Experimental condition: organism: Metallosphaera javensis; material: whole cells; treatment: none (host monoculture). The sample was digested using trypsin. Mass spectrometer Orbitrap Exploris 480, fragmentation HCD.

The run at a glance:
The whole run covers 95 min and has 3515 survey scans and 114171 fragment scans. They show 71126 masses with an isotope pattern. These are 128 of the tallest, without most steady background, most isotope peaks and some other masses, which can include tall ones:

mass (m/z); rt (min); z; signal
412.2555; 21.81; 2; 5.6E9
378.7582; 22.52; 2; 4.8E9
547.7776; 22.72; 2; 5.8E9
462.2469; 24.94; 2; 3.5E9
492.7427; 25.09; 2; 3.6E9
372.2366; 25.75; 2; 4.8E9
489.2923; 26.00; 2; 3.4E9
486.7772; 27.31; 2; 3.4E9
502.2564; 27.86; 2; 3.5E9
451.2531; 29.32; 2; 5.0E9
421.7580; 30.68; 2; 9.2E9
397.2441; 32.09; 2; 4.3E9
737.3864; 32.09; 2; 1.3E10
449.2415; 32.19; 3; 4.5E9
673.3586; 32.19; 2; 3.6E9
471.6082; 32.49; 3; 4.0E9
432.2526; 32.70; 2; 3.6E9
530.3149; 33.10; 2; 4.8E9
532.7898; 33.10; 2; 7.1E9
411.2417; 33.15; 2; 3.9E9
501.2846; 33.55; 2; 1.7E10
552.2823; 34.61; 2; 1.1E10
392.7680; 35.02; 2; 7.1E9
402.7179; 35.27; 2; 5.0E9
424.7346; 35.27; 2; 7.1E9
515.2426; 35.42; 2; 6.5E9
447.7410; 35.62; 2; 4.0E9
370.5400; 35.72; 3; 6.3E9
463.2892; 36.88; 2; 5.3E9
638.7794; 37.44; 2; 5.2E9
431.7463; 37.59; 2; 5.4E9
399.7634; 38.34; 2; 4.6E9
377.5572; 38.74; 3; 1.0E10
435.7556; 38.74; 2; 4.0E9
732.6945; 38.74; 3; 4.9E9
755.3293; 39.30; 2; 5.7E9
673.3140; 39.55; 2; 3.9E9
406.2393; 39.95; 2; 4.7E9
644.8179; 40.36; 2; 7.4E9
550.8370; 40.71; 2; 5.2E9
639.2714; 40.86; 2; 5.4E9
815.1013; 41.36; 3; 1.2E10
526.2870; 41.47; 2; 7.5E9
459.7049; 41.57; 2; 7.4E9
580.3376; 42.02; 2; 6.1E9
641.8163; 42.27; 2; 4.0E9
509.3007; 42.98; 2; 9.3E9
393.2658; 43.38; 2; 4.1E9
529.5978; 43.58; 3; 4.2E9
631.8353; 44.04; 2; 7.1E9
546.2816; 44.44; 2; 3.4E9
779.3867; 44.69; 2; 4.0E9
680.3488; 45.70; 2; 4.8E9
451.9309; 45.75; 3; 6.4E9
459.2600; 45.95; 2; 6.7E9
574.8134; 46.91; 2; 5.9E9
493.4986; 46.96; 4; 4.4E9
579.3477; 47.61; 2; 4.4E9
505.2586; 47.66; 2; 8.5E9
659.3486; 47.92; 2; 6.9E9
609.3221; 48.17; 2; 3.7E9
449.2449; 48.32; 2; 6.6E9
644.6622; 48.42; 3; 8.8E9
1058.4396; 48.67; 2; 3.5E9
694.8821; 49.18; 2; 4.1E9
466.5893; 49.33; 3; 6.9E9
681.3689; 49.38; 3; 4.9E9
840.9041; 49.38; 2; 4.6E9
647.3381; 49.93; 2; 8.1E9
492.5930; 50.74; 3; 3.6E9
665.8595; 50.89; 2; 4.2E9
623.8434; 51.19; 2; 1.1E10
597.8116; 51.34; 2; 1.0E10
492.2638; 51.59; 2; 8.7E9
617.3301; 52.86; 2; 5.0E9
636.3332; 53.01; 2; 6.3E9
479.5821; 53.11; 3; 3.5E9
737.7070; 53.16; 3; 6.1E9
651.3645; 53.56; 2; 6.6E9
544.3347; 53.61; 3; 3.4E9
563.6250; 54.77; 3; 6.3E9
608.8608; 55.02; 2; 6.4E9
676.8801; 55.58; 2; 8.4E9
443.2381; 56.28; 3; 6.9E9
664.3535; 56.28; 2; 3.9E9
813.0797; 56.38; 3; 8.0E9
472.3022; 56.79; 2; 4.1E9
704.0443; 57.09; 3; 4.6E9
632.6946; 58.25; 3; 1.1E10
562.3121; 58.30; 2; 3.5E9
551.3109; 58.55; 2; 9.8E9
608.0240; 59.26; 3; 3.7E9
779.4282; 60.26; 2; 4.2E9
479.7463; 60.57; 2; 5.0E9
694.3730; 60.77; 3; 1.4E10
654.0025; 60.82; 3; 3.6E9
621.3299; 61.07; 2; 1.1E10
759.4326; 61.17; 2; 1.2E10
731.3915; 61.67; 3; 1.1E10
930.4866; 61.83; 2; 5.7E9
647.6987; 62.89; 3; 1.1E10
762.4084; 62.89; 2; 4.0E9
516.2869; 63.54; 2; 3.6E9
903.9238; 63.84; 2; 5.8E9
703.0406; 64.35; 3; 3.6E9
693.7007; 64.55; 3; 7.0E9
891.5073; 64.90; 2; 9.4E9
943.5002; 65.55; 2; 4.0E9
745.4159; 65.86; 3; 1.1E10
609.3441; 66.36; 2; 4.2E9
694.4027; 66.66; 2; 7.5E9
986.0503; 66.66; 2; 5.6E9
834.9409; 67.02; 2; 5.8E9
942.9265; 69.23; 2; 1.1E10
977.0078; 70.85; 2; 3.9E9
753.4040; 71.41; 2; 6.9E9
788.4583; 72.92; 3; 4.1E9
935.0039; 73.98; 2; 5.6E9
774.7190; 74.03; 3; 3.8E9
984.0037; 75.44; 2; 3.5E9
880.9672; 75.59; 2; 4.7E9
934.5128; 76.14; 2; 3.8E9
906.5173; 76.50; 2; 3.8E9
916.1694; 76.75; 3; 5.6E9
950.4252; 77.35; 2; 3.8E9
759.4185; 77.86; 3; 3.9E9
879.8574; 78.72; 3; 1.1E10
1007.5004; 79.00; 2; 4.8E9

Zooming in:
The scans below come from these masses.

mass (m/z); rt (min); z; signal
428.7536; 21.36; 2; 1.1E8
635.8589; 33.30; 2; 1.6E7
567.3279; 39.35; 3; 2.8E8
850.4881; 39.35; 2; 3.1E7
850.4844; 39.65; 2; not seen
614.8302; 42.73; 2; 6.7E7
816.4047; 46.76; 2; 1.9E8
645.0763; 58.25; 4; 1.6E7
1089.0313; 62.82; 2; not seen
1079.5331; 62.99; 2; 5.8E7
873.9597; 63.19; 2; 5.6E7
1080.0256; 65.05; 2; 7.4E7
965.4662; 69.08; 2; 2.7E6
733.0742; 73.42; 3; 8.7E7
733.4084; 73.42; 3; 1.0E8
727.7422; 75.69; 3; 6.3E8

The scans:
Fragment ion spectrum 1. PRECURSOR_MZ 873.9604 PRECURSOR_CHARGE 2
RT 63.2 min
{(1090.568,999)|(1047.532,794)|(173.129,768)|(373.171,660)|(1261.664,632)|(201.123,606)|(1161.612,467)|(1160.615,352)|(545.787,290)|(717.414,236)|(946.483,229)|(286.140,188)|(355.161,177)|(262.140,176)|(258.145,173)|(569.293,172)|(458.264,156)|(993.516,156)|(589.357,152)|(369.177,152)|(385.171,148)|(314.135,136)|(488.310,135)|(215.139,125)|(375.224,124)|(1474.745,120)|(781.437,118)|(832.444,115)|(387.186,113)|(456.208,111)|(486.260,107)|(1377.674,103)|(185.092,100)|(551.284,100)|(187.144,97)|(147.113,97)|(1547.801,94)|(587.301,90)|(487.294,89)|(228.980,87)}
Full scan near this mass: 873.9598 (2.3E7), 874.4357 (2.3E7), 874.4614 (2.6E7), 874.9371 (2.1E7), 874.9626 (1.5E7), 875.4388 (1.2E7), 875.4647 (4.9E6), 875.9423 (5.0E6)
Explained peaks: 147.113 y1, 262.140 y2, 375.224 y3, 488.310 y4, 589.357 y5, 717.414 y7, 832.444 y8, 946.483 y9, 1047.532 y10, 1160.615 y11, 1261.664 y12, 201.123 b2, 258.145 b3, 373.171 b4, 486.260 b5, 587.301 b6, 355.161 b4-H2O, 569.293 b6-H2O, 173.129 a2, 458.264 a5, 187.144 int IT-CO, 215.139 int IT, 286.140 int LGD, 387.186 int GDIT, 1161.612 y11 M+1
Call: SLGDITITNDGATILDK (low); else SLGDITITNDGATLLDK (low)
Leucine and isoleucine cannot be told apart here.

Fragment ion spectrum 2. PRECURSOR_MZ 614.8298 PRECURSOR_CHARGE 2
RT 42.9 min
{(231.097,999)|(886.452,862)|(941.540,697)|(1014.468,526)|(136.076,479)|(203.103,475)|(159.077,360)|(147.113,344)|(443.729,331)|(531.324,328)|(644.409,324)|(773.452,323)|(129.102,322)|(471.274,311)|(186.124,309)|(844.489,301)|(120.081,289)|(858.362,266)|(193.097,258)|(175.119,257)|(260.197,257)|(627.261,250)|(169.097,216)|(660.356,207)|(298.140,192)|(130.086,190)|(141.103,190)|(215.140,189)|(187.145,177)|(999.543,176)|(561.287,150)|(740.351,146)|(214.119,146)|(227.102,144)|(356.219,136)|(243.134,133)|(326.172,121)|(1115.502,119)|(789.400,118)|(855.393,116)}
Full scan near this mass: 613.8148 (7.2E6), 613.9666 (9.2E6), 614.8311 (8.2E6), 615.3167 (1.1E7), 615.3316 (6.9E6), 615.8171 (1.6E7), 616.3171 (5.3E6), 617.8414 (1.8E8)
Explained peaks: 175.119 y1, 531.324 y5, 644.409 y6, 773.452 y7, 844.489 y8, 941.540 y9, 471.274 y9^2+, 159.077 b2, 298.140 int EPA
Call: TGEPAEISVLGR (high)
Probable second peptide in the scan: TELPEVGEDIK, 2+, precursor 615.32. Ions: 147.113 y1, 231.097 b2, 260.197 y2, 561.287 y5, 660.356 y6, 789.400 y7, 886.452 y8

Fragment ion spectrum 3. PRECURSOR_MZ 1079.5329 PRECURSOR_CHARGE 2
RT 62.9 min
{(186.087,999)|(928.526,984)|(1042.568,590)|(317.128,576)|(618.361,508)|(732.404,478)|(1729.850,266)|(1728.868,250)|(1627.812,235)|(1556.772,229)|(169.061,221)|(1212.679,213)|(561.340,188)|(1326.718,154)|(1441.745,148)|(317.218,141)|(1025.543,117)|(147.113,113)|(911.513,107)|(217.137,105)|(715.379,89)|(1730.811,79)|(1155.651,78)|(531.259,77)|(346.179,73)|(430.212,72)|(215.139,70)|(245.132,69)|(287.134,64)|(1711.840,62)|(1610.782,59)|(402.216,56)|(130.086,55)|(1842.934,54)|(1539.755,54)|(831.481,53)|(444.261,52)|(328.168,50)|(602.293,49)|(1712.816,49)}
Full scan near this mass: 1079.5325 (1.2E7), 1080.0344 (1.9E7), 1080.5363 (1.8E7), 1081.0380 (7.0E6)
Explained peaks: 147.113 y1, 317.218 y3, 561.340 y5, 618.361 y6, 732.404 y7, 928.526 y9, 1042.568 y10, 1155.651 y11, 1212.679 y12, 1326.718 y13, 1441.745 y14, 1556.772 y15, 1627.812 y16, 1728.868 y17, 186.087 b2, 317.128 b3, 430.212 b4, 531.259 b5, 602.293 b6, 130.086 y1-NH3, 715.379 y7-NH3, 1025.543 y10-NH3, 1539.755 y15-NH3, 1610.782 y16-NH3, 1711.840 y17-NH3, 169.061 b2-NH3, 402.216 a4, 215.139 int LT, 217.137 int ML-CO, 245.132 int ML, 328.168 int MLT-H2O, 346.179 int MLT
Call: GQMLTADDNGINPVNGPFGIK (high)

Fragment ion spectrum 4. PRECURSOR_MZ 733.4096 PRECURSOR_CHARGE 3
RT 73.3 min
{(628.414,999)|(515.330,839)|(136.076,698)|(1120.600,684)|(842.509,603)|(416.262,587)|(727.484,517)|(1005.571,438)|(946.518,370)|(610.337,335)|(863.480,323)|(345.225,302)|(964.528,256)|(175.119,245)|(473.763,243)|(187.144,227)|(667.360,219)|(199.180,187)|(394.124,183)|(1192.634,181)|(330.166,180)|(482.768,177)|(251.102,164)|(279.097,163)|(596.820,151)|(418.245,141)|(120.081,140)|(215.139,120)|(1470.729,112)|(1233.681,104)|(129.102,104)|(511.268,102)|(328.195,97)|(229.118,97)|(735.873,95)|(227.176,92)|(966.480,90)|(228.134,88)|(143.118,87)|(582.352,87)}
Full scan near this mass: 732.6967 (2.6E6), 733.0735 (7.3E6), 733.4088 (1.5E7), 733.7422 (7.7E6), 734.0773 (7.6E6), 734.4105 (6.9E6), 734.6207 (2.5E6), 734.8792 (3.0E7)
Explained peaks: 175.119 y1, 345.225 y3, 416.262 y4, 515.330 y5, 628.414 y6, 727.484 y7, 842.509 y8, 1005.571 y9, 1120.600 y10, 1233.681 y11, 227.176 b2, 511.268 b4, 610.337 b5, 667.360 b6, 863.480 b8, 964.528 b9, 482.768 b9^2+, 1192.634 b11, 596.820 b11^2+, 1470.729 b13, 735.873 b13^2+, 328.195 y3-NH3, 946.518 b9-H2O, 473.763 b9-H2O^2+, 199.180 a2, 187.144 int TI-CO, 215.139 int TI, 228.134 int VAG, 229.118 int ID, 251.102 int DY-CO, 279.097 int DY, 330.166 int TID, 394.124 int DYD, 136.076 Y immonium
Call: LLM(ox)HVGPVTIDYDVLVAGLR as its M+1 isotope (fairly high); else LLMH(ox)VGPVTIDYDVLVAGLR as its M+1 isotope (very low)
Positional isomers that this scan does not fully resolve.

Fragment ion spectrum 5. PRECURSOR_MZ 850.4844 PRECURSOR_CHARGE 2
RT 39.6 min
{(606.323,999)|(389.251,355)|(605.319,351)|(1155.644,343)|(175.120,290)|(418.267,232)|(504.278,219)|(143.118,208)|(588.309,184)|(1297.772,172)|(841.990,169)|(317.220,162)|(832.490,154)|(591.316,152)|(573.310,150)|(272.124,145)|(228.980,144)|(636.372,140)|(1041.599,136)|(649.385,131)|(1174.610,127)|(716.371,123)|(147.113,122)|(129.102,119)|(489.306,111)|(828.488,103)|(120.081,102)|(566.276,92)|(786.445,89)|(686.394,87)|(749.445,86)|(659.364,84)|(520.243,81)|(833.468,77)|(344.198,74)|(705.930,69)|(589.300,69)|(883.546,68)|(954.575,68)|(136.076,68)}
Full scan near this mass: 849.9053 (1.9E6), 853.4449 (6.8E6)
Explained peaks: 175.120 y1, 883.546 y8, 954.575 y9, 1041.599 y10, 1155.644 y11, 1297.772 y12, 649.385 y12^2+, 705.930 y13^2+, 749.445 y14^2+, 659.364 b6, 272.124 b3-H2O, 841.990 precursor-NH3^2+
Call: TTSIK(me)NSAVQLLSPAR (fairly high)

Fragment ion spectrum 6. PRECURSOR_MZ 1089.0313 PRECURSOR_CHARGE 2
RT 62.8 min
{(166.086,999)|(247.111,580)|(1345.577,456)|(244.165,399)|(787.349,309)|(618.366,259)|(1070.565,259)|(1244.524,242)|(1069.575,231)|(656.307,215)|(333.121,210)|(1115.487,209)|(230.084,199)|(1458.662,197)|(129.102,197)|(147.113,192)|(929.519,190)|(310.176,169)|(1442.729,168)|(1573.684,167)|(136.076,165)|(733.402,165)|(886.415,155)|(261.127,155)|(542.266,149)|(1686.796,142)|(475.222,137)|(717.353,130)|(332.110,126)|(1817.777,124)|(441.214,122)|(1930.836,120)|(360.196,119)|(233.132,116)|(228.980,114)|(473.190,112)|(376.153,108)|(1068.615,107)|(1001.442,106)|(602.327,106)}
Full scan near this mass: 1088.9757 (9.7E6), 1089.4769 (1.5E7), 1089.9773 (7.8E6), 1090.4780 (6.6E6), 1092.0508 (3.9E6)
Explained peaks: 147.113 y1, 618.366 y6, 733.402 y7, 929.519 y9, 1442.729 y14, 333.121 b3, 129.102 y1-H2O, 1115.487 b11-NH3
Call: GQM(ox)LTADDNGINPVN(deam)GPFGIK as its M+2 isotope (very low)

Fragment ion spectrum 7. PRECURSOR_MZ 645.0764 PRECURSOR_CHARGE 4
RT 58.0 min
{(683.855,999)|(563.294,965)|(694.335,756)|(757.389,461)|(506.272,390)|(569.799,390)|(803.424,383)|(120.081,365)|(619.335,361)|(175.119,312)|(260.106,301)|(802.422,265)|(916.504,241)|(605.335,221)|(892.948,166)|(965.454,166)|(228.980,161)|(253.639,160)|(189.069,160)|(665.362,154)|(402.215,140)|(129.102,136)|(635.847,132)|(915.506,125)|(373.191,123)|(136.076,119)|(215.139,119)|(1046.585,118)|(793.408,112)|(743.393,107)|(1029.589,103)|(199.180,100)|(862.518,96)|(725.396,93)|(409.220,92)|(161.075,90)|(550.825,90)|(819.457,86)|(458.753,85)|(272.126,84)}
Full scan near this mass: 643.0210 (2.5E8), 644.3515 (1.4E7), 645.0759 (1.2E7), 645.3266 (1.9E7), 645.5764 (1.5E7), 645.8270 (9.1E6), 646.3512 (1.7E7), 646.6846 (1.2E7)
Explained peaks: 175.119 y1, 409.220 y3, 506.272 y4, 253.639 y4^2+, 563.294 y5, 694.335 y6, 793.408 y7, 965.454 y9, 862.518 b7, 569.799 b9^2+, 619.335 b10^2+, 683.855 b11^2+, 757.389 b12^2+, 892.948 b15^2+, 199.180 a2, 161.075 int MG-CO, 189.069 int MG, 272.126 int VGD, 120.081 F immonium, 136.076 Y immonium
Call: LLQK(me)HLDM(ox)EVEFVGDVMGPYAR (low); else LLQKHLD(me)M(ox)EVEFVGDVMGPYAR (very low)
Positional isomers that this scan does not fully resolve.

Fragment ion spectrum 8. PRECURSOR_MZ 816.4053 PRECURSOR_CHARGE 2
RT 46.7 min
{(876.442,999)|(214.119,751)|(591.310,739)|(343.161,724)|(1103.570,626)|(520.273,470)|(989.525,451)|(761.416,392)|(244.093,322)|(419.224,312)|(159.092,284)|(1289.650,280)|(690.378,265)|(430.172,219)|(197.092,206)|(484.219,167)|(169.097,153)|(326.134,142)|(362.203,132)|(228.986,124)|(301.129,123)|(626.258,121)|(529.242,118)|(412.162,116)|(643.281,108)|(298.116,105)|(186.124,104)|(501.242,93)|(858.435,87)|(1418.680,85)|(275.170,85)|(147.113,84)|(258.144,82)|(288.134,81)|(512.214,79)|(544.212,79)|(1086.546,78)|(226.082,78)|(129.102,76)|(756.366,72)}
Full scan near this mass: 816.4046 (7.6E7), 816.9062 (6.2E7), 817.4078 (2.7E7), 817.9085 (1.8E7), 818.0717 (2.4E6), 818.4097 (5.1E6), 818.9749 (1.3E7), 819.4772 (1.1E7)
Explained peaks: none made
Call: no reliable match

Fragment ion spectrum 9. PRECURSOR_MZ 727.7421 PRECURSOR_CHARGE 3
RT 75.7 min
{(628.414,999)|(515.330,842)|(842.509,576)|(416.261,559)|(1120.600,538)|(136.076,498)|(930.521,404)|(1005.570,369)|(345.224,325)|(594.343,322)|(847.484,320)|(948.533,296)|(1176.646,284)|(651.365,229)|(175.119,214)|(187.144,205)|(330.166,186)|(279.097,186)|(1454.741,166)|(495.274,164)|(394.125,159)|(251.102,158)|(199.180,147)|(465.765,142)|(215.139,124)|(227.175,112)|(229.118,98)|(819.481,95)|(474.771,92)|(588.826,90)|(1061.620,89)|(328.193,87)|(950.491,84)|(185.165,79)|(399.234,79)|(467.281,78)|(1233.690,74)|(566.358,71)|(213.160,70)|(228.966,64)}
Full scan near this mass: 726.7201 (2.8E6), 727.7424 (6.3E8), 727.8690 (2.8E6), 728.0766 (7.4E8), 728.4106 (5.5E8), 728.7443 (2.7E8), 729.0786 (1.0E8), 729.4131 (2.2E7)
Explained peaks: 175.119 y1, 345.224 y3, 416.261 y4, 515.330 y5, 628.414 y6, 842.509 y8, 1005.570 y9, 1120.600 y10, 1233.690 y11, 227.175 b2, 495.274 b4, 594.343 b5, 651.365 b6, 847.484 b8, 948.533 b9, 474.771 b9^2+, 1061.620 b10, 1176.646 b11, 588.826 b11^2+, 1454.741 b13, 399.234 y4-NH3, 930.521 b9-H2O, 465.765 b9-H2O^2+, 199.180 a2, 467.281 a4, 185.165 int VL-CO, 187.144 int TI-CO, 213.160 int VL, 215.139 int TI, 229.118 int ID, 251.102 int DY-CO, 279.097 int DY, 330.166 int TID, 394.125 int DYD, 136.076 Y immonium
Call: LLMHVGPVTIDYDVLVAGLR (high)

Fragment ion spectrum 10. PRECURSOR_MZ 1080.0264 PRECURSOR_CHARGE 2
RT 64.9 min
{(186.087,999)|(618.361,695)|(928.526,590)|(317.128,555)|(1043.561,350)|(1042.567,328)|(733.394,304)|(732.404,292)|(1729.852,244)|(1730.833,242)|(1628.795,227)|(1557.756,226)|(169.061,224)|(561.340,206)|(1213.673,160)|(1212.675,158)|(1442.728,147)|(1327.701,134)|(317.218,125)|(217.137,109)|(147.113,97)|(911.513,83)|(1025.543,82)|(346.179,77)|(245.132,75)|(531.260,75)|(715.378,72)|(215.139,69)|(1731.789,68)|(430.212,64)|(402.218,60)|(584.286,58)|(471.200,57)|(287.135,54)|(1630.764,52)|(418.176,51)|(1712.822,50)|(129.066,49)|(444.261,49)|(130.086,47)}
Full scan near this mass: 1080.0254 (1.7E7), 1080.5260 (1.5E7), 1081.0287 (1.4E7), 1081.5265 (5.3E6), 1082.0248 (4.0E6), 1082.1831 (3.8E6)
Against scan 3, the neutral mass is about 0.99 Da heavier. The peaks in common include scan 3's y1, y3, y5, y6, y7, y9, y10 and y12. Shifted by that mass: that scan's y13 to 1327.701, y14 to 1442.728, y15 to 1557.756, y16 to 1628.795, y17 to 1729.852.
Explained peaks: 147.113 y1, 317.218 y3, 561.340 y5, 618.361 y6, 732.404 y7, 928.526 y9, 1042.567 y10, 1212.675 y12, 1327.701 y13, 1442.728 y14, 1557.756 y15, 1628.795 y16, 1729.852 y17, 186.087 b2, 317.128 b3, 430.212 b4, 531.260 b5, 130.086 y1-NH3, 715.378 y7-NH3, 1025.543 y10-NH3, 1712.822 y17-NH3, 169.061 b2-NH3, 584.286 b6-H2O, 402.218 a4, 215.139 int LT, 217.137 int ML-CO, 245.132 int ML, 346.179 int MLT, 1213.673 y12 M+1
Call: GQMLTADDN(deam)GINPVNGPFGIK (high)

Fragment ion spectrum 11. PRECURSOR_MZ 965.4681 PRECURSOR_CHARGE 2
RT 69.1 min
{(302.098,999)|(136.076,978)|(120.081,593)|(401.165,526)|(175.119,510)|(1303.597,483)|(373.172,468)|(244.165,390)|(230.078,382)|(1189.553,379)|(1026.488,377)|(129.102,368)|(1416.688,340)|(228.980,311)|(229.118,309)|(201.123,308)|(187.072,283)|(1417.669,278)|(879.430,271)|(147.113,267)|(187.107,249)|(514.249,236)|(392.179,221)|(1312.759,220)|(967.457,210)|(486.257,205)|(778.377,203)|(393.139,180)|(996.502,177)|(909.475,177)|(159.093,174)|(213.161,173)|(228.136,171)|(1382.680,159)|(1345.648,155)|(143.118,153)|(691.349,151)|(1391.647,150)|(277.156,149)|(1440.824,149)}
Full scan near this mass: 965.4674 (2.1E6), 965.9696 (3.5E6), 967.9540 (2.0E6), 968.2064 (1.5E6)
Explained peaks: 147.113 y1, 244.165 y2, 691.349 y7, 778.377 y8, 879.430 y9, 1026.488 y10, 1189.553 y11, 1303.597 y12, 1416.688 y13, 187.072 b2, 302.098 b3, 401.165 b4, 514.249 b5, 129.102 y1-H2O, 373.172 a4, 486.257 a5, 213.161 int VI, 228.136 int IN, 120.081 F immonium, 136.076 Y immonium
Call: GEDVIINYFTSGTTGMPK (high)

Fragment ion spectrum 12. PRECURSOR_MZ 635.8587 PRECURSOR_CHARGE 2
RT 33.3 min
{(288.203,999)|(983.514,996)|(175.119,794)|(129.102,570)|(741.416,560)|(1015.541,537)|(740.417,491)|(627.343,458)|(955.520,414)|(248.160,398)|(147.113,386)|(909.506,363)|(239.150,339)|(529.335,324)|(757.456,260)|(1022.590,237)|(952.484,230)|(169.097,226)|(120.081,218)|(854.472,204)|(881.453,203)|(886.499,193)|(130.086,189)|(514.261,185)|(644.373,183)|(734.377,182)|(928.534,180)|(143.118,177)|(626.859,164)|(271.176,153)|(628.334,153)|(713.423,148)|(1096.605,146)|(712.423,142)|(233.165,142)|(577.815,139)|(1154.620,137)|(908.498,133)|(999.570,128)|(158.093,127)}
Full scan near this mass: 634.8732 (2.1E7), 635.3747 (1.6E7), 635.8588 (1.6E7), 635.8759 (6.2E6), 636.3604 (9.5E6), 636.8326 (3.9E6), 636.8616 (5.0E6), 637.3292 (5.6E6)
Explained peaks: none made
Call: unknown

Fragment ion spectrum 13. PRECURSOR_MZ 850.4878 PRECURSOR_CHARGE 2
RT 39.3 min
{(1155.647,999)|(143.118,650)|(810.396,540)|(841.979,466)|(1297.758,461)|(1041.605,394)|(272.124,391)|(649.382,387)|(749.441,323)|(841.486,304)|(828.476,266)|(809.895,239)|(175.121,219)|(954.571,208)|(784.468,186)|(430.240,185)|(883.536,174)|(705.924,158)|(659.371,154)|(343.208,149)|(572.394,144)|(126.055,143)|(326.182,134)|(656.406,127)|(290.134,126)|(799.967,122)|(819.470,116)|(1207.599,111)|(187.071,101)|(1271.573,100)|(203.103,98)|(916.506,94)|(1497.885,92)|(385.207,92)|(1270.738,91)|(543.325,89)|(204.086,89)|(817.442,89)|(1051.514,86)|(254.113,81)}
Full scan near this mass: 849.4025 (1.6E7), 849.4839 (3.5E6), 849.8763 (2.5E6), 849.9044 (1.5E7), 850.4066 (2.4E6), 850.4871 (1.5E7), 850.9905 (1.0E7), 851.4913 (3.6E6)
Same precursor as scan 5 and at about the same time. The peaks in common include that scan's y8, y9, y10, y11, y12, y12^2+, y13^2+ and y14^2+.
Explained peaks: 175.121 y1, 343.208 y3, 430.240 y4, 543.325 y5, 656.406 y6, 784.468 y7, 883.536 y8, 954.571 y9, 1041.605 y10, 1155.647 y11, 1297.758 y12, 649.382 y12^2+, 705.924 y13^2+, 1497.885 y14, 749.441 y14^2+, 799.967 y15^2+, 203.103 b2, 290.134 b3, 659.371 b6, 817.442 b8, 916.506 b9, 1270.738 b12, 326.182 y3-NH3, 272.124 b3-H2O, 385.207 b4-H2O, 841.486 precursor-H2O^2+, 841.979 precursor-NH3^2+
Call: TTSIK(me)NSAVQLLSPAR (fairly high)

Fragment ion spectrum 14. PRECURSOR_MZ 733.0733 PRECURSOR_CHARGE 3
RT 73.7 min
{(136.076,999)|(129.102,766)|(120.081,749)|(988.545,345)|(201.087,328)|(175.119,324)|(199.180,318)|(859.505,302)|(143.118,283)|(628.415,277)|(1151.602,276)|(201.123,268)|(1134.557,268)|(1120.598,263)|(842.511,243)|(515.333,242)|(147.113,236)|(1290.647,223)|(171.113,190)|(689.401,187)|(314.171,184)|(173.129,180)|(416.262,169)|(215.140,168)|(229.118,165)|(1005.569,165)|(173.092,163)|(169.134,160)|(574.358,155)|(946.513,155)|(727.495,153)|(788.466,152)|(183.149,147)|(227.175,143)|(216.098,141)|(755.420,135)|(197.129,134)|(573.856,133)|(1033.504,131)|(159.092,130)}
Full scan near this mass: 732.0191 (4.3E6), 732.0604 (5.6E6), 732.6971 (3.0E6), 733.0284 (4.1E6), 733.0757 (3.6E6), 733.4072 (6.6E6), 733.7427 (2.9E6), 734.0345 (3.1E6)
Compared with scan 9, the neutral mass is about 15.99 Da heavier. Recurring here: scan 9's b2, y1, y4, y5, y6, y8, y9 and y10.
Explained peaks: 175.119 y1, 416.262 y4, 515.333 y5, 628.415 y6, 727.495 y7, 842.511 y8, 1005.569 y9, 1120.598 y10, 227.175 b2, 988.545 y9-NH3, 946.513 b9-H2O, 199.180 a2, 136.076 Y immonium
Call: LLM(ox)HVGPVTIDYDVLVAGLR (fairly high)

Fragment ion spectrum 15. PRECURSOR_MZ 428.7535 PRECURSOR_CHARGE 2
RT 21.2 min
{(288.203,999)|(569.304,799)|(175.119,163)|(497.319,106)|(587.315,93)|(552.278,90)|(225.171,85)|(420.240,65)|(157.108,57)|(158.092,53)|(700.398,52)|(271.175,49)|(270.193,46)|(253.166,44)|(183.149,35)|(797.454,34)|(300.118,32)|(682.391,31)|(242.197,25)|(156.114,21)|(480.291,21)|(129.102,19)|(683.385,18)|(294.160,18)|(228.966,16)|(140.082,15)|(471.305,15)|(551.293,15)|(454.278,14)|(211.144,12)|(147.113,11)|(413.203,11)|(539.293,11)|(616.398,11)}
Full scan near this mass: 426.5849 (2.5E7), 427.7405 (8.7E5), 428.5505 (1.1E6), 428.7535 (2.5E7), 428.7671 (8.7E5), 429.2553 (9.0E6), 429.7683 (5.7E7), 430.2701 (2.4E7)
Explained peaks: 175.119 y1, 288.203 y2, 454.278 b4, 569.304 b5, 682.391 b6, 157.108 y1-H2O, 158.092 y1-NH3, 270.193 y2-H2O, 271.175 y2-NH3, 551.293 b5-H2O, 552.278 b5-NH3, 420.240 precursor-NH3^2+, 183.149 int IP-CO, 211.144 int IP
Call: SIPRDLR (low)

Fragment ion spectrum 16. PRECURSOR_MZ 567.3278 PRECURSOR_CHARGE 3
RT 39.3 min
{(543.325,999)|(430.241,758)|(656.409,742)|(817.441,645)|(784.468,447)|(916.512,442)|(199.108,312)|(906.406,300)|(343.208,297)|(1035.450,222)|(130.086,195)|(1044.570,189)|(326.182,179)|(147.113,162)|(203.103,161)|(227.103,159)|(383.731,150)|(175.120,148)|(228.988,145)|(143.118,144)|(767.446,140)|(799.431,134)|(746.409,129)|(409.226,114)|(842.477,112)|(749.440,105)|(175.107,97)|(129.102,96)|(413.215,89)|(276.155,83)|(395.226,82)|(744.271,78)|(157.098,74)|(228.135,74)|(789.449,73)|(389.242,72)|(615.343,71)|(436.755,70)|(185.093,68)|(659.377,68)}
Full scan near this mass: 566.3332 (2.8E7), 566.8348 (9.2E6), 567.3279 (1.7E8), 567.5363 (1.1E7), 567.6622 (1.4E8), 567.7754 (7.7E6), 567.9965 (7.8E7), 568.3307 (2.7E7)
Same neutral mass as scan 13, in a different charge state and at about the same time. The peaks in common include scan 13's b9, y1, y3, y4, y5, y6, y7 and y14^2+.
Explained peaks: 175.120 y1, 343.208 y3, 430.241 y4, 543.325 y5, 656.409 y6, 784.468 y7, 749.440 y14^2+, 203.103 b2, 659.377 b6, 746.409 b7, 817.441 b8, 409.226 b8^2+, 916.512 b9, 1044.570 b10, 326.182 y3-NH3, 413.215 y4-NH3, 767.446 y7-NH3, 383.731 y7-H2O^2+, 185.093 b2-H2O, 799.431 b8-H2O, 175.107 a2, 789.449 a8, 228.135 int VQ
Call: TTSIK(me)NSAVQLLSPAR (fairly high)

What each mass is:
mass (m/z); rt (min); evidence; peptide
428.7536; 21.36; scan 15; SIPRDLR (only a guess)
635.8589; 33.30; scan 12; not assigned
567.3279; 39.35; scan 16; TTSIK(me)NSAVQLLSPAR
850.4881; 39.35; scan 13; TTSIK(me)NSAVQLLSPAR
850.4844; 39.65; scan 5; TTSIK(me)NSAVQLLSPAR
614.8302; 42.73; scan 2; TGEPAEISVLGR
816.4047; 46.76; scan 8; not assigned
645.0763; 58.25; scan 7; LLQK(me)HLDM(ox)EVEFVGDVMGPYAR (uncertain)
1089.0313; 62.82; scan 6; GQM(ox)LTADDNGINPVN(deam)GPFGIK as its M+2 isotope (only a guess)
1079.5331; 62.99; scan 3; GQMLTADDNGINPVNGPFGIK
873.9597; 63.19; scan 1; SLGDITITNDGATILDK (I or L uncertain)
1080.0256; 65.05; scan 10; GQMLTADDN(deam)GINPVNGPFGIK
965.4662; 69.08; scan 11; GEDVIINYFTSGTTGMPK
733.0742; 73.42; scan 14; LLM(ox)HVGPVTIDYDVLVAGLR
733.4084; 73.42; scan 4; LLM(ox)HVGPVTIDYDVLVAGLR as its M+1 isotope (site uncertain)
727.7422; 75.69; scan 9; LLMHVGPVTIDYDVLVAGLR